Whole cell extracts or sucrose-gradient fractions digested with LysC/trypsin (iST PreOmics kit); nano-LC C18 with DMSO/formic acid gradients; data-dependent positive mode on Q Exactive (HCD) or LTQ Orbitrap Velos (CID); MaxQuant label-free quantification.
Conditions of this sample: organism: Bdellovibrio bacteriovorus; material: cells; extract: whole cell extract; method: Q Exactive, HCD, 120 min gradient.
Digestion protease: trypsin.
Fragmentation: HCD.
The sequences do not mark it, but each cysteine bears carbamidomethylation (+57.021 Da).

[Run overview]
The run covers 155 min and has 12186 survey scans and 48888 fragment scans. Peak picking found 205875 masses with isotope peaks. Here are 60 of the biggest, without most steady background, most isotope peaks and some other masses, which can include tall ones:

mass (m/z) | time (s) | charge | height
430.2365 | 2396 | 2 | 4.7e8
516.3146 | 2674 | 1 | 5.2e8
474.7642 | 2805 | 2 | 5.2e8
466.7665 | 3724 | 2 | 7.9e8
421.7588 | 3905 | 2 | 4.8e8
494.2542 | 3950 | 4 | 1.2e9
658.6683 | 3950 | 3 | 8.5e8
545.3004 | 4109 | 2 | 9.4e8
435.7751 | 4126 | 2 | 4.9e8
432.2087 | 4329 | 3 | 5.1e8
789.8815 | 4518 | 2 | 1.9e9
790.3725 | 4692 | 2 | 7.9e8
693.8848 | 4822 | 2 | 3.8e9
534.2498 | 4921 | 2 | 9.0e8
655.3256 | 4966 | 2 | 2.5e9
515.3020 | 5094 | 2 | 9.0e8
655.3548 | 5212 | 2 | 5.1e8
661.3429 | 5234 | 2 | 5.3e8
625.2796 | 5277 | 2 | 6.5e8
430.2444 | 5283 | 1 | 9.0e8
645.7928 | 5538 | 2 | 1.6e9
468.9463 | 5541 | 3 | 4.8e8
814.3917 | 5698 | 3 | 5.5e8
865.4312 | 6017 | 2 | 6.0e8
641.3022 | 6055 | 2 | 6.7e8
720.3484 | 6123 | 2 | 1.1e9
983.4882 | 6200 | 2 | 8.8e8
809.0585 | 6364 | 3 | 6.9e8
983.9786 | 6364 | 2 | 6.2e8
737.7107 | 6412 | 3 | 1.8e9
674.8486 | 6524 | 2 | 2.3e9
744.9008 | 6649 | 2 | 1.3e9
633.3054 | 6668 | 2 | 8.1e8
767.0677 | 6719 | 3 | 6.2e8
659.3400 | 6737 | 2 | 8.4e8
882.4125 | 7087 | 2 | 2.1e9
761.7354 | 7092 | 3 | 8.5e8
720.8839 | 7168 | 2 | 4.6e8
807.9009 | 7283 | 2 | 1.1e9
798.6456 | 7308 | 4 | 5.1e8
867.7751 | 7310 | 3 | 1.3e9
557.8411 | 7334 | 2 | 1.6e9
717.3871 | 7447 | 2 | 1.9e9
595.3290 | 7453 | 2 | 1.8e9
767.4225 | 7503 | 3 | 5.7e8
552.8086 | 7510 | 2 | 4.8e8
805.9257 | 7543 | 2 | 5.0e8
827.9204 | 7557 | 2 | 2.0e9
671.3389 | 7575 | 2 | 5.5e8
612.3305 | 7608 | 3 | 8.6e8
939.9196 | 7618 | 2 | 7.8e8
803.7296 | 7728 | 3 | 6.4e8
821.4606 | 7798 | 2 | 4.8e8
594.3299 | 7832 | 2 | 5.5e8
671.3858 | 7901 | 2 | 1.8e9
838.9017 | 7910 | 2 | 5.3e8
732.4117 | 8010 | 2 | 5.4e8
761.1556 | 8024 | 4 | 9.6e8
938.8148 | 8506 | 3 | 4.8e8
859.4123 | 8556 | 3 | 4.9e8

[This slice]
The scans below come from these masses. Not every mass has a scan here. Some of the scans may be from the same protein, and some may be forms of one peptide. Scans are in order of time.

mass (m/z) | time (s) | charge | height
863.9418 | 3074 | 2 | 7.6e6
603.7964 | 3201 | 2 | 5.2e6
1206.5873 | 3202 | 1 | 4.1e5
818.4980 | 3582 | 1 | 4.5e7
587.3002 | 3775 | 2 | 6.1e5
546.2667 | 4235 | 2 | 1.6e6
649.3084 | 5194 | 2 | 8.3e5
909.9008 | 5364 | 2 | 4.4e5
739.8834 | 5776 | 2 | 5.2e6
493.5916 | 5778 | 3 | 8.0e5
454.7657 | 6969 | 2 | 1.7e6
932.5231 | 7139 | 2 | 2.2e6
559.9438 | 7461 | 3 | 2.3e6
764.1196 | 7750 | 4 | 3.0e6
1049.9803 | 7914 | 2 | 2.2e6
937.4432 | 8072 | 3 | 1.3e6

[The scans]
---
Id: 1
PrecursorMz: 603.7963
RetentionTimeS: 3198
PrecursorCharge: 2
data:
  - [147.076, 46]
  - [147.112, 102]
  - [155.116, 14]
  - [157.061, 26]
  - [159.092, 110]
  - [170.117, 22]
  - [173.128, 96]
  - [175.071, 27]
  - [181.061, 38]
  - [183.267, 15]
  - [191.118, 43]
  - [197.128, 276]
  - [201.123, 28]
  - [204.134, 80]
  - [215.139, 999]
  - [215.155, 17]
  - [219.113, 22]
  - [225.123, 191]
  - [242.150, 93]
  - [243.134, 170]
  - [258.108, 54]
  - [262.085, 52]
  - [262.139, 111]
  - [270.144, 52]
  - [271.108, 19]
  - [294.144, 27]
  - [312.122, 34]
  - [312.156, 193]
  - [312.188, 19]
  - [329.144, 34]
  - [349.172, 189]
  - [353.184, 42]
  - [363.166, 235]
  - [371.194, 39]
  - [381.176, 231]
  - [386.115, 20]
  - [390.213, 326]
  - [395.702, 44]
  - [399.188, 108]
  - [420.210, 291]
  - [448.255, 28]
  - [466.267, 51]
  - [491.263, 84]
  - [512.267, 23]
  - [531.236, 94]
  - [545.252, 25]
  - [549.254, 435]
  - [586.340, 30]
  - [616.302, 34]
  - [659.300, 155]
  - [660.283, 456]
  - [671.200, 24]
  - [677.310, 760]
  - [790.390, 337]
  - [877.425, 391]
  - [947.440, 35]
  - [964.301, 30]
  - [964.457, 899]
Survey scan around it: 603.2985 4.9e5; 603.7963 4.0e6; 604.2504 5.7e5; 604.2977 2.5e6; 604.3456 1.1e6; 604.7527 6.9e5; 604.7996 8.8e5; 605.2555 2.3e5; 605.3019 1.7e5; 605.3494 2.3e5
Sequences that fit:
- ELSSIQEASDK, secure, 99%
Explained peaks:
- 147.112: y1
- 262.139: y2
- 349.172: y3
- 420.210: y4
- 549.254: y5
- 677.310: y6
- 790.390: y7
- 395.702: y7^2
- 877.425: y8
- 964.457: y9
- 243.134: b2
- 531.236: y5-18
- 659.300: y6-18
- 660.283: y6-17
- 947.440: y9-17
- 225.123: b2-18
- 312.156: b3-18
- 399.188: b4-18
- 512.267: b5-18
- 215.139: a2
- 147.076: internal-SS-28
- 157.061: internal-SS-18
- 173.128: internal-LS-28
- 175.071: internal-SS
- 201.123: internal-LS
- 242.150: internal-IQ
- 258.108: internal-QE
- 329.144: internal-QEA
- 353.184: internal-IQE-18
- 371.194: internal-IQE

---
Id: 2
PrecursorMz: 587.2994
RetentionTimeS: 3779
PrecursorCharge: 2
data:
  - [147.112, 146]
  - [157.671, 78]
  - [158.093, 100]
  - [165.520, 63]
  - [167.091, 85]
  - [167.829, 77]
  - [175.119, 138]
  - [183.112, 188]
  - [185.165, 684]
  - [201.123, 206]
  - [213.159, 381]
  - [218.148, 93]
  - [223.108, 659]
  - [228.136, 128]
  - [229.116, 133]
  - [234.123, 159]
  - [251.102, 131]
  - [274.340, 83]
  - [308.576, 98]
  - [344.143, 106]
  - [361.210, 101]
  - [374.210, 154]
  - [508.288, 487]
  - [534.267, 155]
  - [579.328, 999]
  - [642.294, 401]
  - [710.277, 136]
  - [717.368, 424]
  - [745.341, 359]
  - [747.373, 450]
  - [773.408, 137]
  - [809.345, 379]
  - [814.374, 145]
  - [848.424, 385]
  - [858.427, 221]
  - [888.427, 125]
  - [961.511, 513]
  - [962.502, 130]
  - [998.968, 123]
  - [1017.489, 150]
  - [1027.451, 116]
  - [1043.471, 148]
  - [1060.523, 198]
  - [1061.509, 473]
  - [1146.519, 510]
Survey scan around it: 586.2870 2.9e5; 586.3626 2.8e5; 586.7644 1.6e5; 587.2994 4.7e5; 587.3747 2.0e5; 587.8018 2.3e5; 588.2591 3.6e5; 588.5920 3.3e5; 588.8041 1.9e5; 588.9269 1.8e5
Sequences that fit: not identified
A peptide near this m/z would explain some peaks: NFSMHEEDGHAFVSR, charge 3, m/z 588.26; its peaks: y1 175.119, y4 508.288, y5 579.328, y7 773.408, y8 888.427, y10 1146.519

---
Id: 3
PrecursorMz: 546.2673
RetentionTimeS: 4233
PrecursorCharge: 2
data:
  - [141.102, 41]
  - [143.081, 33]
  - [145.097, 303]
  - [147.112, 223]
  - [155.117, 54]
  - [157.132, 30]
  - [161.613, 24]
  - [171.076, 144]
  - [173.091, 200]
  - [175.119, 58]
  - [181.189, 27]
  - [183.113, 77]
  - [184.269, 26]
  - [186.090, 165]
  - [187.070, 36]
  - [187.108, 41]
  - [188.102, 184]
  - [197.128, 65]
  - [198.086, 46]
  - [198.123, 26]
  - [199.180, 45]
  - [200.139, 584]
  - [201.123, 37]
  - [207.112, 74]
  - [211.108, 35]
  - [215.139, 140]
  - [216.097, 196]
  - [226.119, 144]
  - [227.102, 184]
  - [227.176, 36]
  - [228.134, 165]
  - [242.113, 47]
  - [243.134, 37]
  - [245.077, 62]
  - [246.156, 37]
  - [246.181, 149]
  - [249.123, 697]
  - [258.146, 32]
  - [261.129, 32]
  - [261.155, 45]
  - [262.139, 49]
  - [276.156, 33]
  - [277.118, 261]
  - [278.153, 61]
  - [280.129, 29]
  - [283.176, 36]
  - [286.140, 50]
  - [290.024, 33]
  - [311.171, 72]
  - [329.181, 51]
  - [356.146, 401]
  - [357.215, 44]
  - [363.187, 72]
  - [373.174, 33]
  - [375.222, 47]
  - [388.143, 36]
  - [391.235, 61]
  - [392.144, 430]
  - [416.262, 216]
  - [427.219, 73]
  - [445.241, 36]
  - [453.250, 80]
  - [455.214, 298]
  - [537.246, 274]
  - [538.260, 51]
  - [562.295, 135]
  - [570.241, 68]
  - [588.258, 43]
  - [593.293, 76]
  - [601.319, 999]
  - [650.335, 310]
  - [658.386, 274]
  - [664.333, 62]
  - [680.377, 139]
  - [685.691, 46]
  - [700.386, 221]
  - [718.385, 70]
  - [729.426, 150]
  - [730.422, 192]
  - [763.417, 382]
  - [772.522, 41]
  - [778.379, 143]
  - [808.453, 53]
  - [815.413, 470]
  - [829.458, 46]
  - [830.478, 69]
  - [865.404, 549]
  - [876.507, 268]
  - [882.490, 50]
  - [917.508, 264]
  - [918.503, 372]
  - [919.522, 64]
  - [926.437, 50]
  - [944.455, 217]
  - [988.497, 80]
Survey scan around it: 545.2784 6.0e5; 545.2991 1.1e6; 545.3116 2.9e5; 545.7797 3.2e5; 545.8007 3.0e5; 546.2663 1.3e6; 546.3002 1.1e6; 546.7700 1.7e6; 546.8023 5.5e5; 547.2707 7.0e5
Sequences that fit:
- FEDVPEEVK, secure, 99%
Explained peaks:
- 147.112: y1
- 246.181: y2
- 375.222: y3
- 601.319: y5
- 700.386: y6
- 815.413: y7
- 944.455: y8
- 277.118: b2
- 392.144: b3
- 588.258: b5
- 357.215: y3-18
- 926.437: y8-18
- 249.123: a2
- 356.146: internal-PEE
- 455.214: internal-VPEE
Probably mixed in: TASTALEGIAR, charge 2, m/z 545.30; its peaks: b2 173.091, y1 175.119, y2 246.156, y4 416.262, y6 658.386, y7 729.426, y9 917.508

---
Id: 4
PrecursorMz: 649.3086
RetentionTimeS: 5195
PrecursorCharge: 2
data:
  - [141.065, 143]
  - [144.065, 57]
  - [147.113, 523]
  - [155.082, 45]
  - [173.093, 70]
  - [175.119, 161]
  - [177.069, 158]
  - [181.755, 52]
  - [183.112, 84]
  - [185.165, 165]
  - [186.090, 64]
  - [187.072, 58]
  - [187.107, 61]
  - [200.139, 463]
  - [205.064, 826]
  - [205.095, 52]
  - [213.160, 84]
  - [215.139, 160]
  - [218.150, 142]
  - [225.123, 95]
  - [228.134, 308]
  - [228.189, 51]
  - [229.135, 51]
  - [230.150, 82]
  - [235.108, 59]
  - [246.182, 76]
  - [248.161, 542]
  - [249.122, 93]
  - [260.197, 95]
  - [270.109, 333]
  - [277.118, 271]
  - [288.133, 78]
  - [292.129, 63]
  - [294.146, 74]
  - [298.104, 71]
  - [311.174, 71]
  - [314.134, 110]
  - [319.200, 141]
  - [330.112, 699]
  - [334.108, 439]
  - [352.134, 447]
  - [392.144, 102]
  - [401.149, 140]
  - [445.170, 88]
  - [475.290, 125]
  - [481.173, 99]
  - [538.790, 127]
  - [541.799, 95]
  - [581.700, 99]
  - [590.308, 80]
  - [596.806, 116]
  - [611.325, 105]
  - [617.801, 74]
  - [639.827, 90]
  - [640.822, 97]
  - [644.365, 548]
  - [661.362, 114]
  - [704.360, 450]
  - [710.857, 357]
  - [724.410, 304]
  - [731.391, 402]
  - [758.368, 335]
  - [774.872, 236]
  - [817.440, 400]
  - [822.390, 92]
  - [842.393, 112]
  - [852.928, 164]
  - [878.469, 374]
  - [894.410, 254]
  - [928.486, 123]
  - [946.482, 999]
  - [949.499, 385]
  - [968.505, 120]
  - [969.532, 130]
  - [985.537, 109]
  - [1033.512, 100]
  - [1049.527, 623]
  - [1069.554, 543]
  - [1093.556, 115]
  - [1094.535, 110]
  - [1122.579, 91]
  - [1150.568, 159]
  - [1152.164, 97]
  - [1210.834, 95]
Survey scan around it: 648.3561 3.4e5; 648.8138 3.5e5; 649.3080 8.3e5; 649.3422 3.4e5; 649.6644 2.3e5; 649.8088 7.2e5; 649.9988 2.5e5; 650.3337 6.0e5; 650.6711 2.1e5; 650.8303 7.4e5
Sequences that fit:
- M(+15.99)GFEINDTNLK, secure, 99%
Explained peaks:
- 147.113: y1
- 260.197: y2
- 475.290: y4
- 590.308: y5
- 704.360: y6
- 817.440: y7
- 946.482: y8
- 1093.556: y9
- 1150.568: y10
- 205.064: b2
- 352.134: b3
- 481.173: b4
- 928.486: y8-18
- 141.065: b2-64
- 288.133: b3-64
- 177.069: a2
- 445.170: internal-NDTN

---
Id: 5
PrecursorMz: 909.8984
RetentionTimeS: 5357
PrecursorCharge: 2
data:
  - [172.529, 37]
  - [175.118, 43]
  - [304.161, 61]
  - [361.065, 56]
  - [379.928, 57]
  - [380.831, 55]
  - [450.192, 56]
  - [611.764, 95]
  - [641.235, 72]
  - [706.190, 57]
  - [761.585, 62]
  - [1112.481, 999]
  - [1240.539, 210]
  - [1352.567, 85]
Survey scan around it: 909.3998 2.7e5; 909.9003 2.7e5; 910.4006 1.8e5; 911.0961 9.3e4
Sequences that fit:
- FTNSQQPQFFCEER at M+1, probable, 90%
Explained peaks:
- 175.118: y1
- 304.161: y2
- 1112.481: y8
- 1240.539: y9
- 611.764: y9-18^2

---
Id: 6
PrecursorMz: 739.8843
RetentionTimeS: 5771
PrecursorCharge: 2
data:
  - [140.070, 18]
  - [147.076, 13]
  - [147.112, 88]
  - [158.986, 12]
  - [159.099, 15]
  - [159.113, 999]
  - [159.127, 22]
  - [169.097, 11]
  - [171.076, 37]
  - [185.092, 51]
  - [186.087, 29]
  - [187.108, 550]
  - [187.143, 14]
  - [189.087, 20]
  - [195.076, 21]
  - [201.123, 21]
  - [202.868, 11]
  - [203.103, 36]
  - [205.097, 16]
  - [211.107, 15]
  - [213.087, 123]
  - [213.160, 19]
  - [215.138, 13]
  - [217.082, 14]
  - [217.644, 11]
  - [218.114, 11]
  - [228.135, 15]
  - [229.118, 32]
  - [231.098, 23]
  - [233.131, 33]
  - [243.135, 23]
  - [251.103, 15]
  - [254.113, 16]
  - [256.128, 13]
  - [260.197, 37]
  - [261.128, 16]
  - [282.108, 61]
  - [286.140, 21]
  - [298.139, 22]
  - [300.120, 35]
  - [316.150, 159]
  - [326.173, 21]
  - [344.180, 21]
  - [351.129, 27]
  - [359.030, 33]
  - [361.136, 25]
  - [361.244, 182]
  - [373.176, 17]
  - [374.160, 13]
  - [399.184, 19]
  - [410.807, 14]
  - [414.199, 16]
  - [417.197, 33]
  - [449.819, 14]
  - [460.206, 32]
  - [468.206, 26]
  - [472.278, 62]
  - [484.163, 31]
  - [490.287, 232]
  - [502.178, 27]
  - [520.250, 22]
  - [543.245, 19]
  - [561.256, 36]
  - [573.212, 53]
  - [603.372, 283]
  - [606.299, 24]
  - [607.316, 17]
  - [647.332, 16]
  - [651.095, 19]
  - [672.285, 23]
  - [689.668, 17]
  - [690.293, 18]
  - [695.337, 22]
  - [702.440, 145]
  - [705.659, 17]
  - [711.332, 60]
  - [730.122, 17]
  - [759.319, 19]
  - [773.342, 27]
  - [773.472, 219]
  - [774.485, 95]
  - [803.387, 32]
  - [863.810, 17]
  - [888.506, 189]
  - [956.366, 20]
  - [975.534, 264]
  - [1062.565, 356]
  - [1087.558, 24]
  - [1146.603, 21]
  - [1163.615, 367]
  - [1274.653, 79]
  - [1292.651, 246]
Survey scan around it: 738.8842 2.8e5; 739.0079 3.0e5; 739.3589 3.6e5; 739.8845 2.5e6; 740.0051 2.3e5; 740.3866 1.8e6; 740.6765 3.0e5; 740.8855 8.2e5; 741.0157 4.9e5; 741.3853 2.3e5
Sequences that fit:
- SVETSSDAVIETLK, secure, 99%
Explained peaks:
- 147.112: y1
- 260.197: y2
- 361.244: y3
- 490.287: y4
- 603.372: y5
- 702.440: y6
- 773.472: y7
- 888.506: y8
- 975.534: y9
- 1062.565: y10
- 1163.615: y11
- 1292.651: y12
- 187.108: b2
- 316.150: b3
- 417.197: b4
- 472.278: y4-18
- 1274.653: y12-18
- 169.097: b2-18
- 298.139: b3-18
- 399.184: b4-18
- 759.319: b8-18
- 159.113: a2
- 171.076: internal-TS-18
- 187.143: internal-TL-28
- 189.087: internal-TS
- 201.123: internal-VE-28
- 203.103: internal-ET-28
- 211.107: internal-VE-18
- 213.087: internal-ET-18
- 213.160: internal-VI
- 215.138: internal-TL
- 229.118: internal-VE
- 231.098: internal-ET
- 243.135: internal-IE
- 286.140: internal-DAV
- 326.173: internal-IET-18
- 344.180: internal-IET
- 361.136: internal-SSDA

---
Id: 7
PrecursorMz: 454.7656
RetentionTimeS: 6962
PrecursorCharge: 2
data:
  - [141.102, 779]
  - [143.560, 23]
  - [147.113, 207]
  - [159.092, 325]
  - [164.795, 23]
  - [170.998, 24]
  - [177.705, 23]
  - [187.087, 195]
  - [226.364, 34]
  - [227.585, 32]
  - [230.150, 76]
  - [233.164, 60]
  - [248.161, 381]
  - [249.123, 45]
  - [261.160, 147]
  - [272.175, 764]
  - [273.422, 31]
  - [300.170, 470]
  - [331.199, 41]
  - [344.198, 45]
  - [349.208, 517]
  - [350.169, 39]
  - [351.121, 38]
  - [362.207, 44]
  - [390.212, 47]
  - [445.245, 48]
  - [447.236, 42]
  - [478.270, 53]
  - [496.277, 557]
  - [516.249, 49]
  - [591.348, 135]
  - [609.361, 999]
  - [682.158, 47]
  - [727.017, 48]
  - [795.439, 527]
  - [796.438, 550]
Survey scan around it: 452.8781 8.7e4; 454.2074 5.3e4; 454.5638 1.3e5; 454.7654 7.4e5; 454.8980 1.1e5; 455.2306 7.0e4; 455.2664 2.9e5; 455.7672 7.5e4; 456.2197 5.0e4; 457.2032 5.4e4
Sequences that fit:
- IWLFTTK, secure, 99%
Explained peaks:
- 147.113: y1
- 248.161: y2
- 349.208: y3
- 496.277: y4
- 609.361: y5
- 795.439: y6
- 300.170: b2
- 230.150: y2-18
- 331.199: y3-18
- 478.270: y4-18
- 591.348: y5-18
- 272.175: a2
- 233.164: internal-LF-28
- 249.123: internal-FT
- 261.160: internal-LF
- 344.198: internal-LFT-18
- 350.169: internal-FTT
- 362.207: internal-LFT
- 447.236: internal-WLF
- 159.092: W immonium

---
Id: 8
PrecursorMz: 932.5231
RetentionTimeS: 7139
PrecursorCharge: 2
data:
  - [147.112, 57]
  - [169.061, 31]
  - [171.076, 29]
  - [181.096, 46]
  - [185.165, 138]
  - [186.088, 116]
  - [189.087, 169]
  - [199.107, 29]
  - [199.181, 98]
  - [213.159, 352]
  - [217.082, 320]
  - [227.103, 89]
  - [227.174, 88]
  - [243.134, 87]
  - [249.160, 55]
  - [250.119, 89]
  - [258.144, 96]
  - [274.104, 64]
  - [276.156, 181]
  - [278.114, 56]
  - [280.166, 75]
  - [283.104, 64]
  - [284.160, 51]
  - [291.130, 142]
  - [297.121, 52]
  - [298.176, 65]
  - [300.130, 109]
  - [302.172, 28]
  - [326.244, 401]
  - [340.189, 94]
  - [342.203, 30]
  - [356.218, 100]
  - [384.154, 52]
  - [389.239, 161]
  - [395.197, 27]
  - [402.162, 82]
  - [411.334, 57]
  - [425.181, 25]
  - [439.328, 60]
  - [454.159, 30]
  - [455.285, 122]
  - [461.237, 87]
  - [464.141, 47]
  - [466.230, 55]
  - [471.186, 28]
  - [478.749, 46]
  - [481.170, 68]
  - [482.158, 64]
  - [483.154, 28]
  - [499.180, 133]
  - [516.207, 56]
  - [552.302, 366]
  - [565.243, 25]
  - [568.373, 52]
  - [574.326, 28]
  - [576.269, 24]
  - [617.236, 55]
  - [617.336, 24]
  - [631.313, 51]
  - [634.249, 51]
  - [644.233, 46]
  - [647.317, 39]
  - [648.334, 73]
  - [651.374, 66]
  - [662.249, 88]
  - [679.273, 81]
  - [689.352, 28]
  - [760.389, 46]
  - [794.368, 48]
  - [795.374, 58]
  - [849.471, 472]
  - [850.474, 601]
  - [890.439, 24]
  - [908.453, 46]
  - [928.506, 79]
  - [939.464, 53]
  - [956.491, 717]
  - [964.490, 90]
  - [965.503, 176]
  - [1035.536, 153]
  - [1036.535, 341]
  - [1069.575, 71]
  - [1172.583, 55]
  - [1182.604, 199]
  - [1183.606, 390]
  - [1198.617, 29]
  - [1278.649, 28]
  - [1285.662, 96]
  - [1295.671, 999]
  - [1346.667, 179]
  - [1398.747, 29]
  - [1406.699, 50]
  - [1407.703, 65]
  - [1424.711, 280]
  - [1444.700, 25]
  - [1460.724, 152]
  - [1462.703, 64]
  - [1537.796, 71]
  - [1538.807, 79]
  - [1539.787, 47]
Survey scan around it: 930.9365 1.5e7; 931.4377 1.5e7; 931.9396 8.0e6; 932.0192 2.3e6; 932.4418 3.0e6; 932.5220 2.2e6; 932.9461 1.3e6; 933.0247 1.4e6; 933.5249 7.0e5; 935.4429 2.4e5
Sequences that fit:
- IVLIEPEIPQNTGNIGR at M+1, secure, 99%
Explained peaks:
- 617.336: y6
- 956.491: y9
- 478.749: y9^2
- 1069.575: y10
- 1198.617: y11
- 1295.671: y12
- 648.334: y12^2
- 1424.711: y13
- 1537.796: y14
- 213.159: b2
- 326.244: b3
- 439.328: b4
- 568.373: b5
- 939.464: y9-17
- 1278.649: y12-17
- 1406.699: y13-18
- 185.165: a2
- 411.334: a4
- 340.189: internal-IEP
- 356.218: internal-LIE
- 455.285: internal-VLIE
- 1407.703: y13-18 iso1
- 1538.807: y14 iso1

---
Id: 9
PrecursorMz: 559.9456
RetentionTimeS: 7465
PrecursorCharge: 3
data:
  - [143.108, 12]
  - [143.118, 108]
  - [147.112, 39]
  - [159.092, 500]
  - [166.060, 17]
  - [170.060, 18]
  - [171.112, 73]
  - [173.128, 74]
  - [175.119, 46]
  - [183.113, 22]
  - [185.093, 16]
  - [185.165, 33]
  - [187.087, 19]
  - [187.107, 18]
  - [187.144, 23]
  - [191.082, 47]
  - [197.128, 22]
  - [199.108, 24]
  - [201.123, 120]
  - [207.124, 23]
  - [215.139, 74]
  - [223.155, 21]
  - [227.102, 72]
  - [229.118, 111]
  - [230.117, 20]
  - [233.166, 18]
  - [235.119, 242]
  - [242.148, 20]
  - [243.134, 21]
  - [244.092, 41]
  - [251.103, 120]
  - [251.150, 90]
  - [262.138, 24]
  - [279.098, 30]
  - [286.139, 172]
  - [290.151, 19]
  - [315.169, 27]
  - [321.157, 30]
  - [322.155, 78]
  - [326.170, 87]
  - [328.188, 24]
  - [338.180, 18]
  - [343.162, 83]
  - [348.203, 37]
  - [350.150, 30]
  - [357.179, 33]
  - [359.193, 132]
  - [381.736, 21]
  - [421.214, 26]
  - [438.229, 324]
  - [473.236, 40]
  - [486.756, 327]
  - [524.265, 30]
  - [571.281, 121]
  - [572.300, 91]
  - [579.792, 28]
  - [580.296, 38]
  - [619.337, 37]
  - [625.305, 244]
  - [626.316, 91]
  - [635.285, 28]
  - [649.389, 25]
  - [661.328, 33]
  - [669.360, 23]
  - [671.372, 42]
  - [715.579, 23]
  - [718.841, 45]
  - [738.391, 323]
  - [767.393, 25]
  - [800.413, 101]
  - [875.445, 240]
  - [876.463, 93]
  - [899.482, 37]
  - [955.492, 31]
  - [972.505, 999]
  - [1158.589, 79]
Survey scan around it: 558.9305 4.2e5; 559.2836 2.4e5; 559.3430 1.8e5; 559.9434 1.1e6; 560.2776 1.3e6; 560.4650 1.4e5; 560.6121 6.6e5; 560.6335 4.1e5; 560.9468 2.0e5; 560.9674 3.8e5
Sequences that fit:
- AGLDYWPHLTWYR, secure, 99%
Explained peaks:
- 175.119: y1
- 338.180: y2
- 524.265: y3
- 625.305: y4
- 738.391: y5
- 875.445: y6
- 438.229: y6^2
- 972.505: y7
- 486.756: y7^2
- 1158.589: y8
- 579.792: y8^2
- 661.328: y9^2
- 718.841: y10^2
- 242.148: b3
- 357.179: b4
- 321.157: y2-17
- 955.492: y7-17
- 571.281: y8-17^2
- 143.118: internal-GL-28
- 171.112: internal-GL
- 187.144: internal-LT-28
- 197.128: internal-LT-18
- 201.123: internal-LD-28
- 207.124: internal-PH-28
- 215.139: internal-LT
- 223.155: internal-HL-28
- 229.118: internal-LD
- 235.119: internal-PH
- 251.103: internal-DY-28
- 251.150: internal-HL
- 279.098: internal-DY
- 286.139: internal-GLD
- 322.155: internal-YW-28
- 348.203: internal-PHL
- 350.150: internal-YW
- 159.092: W immonium
- 580.296: y8^2 iso1

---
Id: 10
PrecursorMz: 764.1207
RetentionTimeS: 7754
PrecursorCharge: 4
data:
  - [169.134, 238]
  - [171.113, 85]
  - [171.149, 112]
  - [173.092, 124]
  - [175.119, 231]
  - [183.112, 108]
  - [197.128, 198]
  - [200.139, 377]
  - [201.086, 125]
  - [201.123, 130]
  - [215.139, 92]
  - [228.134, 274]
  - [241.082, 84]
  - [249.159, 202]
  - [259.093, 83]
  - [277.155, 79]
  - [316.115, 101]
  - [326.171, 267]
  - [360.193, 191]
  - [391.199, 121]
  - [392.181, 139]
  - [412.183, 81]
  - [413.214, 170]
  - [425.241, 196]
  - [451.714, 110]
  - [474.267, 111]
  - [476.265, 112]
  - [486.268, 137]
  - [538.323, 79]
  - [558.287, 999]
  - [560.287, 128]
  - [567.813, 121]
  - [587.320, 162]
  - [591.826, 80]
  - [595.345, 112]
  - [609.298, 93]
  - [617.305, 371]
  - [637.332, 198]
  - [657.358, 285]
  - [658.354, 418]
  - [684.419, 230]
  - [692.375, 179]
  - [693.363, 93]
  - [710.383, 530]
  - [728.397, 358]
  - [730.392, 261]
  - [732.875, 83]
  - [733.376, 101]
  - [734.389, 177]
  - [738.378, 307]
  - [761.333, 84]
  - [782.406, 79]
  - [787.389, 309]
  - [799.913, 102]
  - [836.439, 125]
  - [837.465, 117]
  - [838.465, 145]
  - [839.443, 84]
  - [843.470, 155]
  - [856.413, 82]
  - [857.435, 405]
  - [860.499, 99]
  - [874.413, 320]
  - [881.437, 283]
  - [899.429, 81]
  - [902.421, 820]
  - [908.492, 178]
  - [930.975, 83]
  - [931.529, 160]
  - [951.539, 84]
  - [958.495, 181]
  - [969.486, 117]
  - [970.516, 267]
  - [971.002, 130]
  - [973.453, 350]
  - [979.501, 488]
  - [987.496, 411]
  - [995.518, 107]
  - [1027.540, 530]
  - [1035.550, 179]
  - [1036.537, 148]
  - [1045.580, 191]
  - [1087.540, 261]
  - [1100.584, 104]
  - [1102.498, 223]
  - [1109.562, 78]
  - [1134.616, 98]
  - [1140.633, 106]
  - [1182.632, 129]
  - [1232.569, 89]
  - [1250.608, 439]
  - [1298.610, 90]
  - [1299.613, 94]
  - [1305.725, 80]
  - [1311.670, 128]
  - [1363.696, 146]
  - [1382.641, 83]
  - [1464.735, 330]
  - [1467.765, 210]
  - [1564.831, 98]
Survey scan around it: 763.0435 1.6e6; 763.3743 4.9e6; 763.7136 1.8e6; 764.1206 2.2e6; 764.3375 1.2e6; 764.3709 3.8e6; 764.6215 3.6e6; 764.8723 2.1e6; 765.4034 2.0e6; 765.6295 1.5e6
Sequences that fit:
- SRLETAEDAEETSAVTLYEDLIGFHEK, secure, 99%
Explained peaks:
- 413.214: y3
- 560.287: y4
- 617.305: y5
- 730.392: y6
- 843.470: y7
- 958.495: y8
- 1087.540: y9
- 1250.608: y10
- 1363.696: y11
- 1464.735: y12
- 732.875: y12^2
- 782.406: y13^2
- 486.268: b4
- 587.320: b5
- 658.354: b6
- 787.389: b7
- 902.421: b8
- 451.714: b8^2
- 973.453: b9
- 1102.498: b10
- 316.115: internal-AED
- 733.376: y12^2 iso1

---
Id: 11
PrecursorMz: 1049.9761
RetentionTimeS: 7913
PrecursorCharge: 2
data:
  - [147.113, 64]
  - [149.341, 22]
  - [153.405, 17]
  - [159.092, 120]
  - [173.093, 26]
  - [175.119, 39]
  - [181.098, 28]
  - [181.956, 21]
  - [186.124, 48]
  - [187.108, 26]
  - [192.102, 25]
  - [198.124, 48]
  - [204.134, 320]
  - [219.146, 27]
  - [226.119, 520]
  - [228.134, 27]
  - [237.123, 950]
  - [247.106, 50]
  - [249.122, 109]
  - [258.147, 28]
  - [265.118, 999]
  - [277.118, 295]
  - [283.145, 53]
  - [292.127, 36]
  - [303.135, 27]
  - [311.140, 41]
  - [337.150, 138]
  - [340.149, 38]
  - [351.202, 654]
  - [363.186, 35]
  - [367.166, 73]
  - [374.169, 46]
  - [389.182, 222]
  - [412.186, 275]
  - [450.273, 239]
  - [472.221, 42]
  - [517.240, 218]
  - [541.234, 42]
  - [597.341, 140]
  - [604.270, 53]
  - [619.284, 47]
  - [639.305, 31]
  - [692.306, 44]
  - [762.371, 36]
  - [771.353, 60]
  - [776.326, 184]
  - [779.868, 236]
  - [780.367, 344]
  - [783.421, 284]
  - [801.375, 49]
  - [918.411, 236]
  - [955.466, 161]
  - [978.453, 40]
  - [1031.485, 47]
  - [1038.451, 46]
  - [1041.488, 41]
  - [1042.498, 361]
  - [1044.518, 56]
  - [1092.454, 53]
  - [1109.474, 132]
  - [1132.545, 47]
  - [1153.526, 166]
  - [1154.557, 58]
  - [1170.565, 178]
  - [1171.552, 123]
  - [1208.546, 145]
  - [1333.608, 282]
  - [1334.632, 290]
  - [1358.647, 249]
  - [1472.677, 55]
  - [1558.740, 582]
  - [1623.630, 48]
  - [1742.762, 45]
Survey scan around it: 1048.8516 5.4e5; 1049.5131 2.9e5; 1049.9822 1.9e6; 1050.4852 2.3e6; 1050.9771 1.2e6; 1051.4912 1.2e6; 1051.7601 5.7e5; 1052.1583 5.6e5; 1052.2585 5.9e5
Sequences that fit:
- TYFEPQYQSGDWFVFGK, secure, 99%
Explained peaks:
- 147.113: y1
- 204.134: y2
- 351.202: y3
- 450.273: y4
- 597.341: y5
- 783.421: y6
- 955.466: y8
- 1042.498: y9
- 1170.565: y10
- 1333.608: y11
- 1558.740: y13
- 779.868: y13^2
- 265.118: b2
- 412.186: b3
- 541.234: b4
- 186.124: y2-18
- 187.108: y2-17
- 1153.526: y10-17
- 771.353: y13-17^2
- 247.106: b2-18
- 237.123: a2
- 198.124: internal-PQ-28
- 226.119: internal-PQ
- 249.122: internal-FE-28
- 277.118: internal-FE
- 283.145: internal-YF-28
- 292.127: internal-QY
- 311.140: internal-YF
- 374.169: internal-FEP
- 389.182: internal-PQY
- 517.240: internal-PQYQ
- 604.270: internal-PQYQS
- 159.092: W immonium
- 780.367: y13^2 iso1

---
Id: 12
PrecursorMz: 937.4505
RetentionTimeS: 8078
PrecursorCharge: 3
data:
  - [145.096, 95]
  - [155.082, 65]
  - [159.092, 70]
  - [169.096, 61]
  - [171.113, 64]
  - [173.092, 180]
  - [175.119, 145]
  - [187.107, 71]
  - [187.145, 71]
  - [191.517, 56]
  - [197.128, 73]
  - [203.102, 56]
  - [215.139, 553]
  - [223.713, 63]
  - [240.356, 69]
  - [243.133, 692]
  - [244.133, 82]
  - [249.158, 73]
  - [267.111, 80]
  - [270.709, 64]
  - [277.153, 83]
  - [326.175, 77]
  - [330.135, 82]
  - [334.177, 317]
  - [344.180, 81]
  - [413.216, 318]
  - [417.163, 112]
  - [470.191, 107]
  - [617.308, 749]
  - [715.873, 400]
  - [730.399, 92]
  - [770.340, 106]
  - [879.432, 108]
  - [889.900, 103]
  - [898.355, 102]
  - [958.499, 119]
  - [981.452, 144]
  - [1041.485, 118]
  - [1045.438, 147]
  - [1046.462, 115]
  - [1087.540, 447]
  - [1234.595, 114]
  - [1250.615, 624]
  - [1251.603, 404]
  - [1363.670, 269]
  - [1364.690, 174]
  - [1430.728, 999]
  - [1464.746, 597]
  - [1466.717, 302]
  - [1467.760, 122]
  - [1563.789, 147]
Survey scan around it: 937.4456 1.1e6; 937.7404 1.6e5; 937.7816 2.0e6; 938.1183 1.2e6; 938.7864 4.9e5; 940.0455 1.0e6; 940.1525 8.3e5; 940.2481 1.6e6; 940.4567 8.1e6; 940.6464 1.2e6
Relative to scan 10, the neutral mass is about 243.12 Da lighter. Shared peaks include that scan's y3, y5, y6, y8, y9, y10, y11 and y12.
Sequences that fit:
- LETAEDAEETSAVTLYEDLIGFHEK, probable, 90%
Explained peaks:
- 413.216: y3
- 617.308: y5
- 730.399: y6
- 958.499: y8
- 1087.540: y9
- 1250.615: y10
- 1363.670: y11
- 1464.746: y12
- 1563.789: y13
- 243.133: b2
- 344.180: b3
- 326.175: b3-18
- 215.139: a2
- 145.096: internal-TA-28
- 155.082: internal-TA-18
- 171.113: internal-AV
- 173.092: internal-TA
- 249.158: internal-LY-28
- 267.111: internal-HE
- 277.153: internal-LY
- 417.163: internal-TAED

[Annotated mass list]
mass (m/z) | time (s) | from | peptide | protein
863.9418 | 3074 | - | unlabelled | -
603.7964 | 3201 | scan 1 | ELSSIQEASDK | dps
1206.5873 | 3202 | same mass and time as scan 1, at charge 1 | ELSSIQEASDK | dps
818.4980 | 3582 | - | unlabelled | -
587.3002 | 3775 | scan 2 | unlabelled | -
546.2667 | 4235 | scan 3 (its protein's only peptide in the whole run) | FEDVPEEVK | Lipoprotein (Q6MIN5) (rests on one peptide)
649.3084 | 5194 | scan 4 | M(+15.99)GFEINDTNLK | cspR
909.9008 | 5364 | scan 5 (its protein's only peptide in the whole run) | FTNSQQPQFFCEER at M+1 | Lipoprotein (Q6MIN5) (rests on one peptide)
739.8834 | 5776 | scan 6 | SVETSSDAVIETLK | dps
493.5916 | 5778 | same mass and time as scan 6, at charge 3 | SVETSSDAVIETLK | dps
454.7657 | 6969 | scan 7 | IWLFTTK | cspR
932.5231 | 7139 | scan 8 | IVLIEPEIPQNTGNIGR at M+1 | cspR
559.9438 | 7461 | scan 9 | AGLDYWPHLTWYR | cspR
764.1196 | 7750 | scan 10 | SRLETAEDAEETSAVTLYEDLIGFHEK | dps
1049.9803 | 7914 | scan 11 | TYFEPQYQSGDWFVFGK | cspR
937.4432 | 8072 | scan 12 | LETAEDAEETSAVTLYEDLIGFHEK | dps

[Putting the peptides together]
- Scans 1, 6, 10 and 12: 4 peptides of Putative DNA protection during starvation or oxydative stress transcription regulator protein (dps, Q6MJZ6). These scans cover residues 20-33, 99-109 and 132-158 of its 168 residues.
- Scans 3 and 5: 2 peptides of Lipoprotein (Bd3118, Q6MIN5). These scans cover residues 36-44 and 205-218 of its 218 residues.
- Scans 4, 7, 8, 9 and 11: 5 peptides of Putative tRNA (cytidine(34)-2'-O)-methyltransferase (cspR, Q6MR30). These scans cover residues 10-26, 41-51, 53-65, 82-88 and 92-108 of its 160 residues.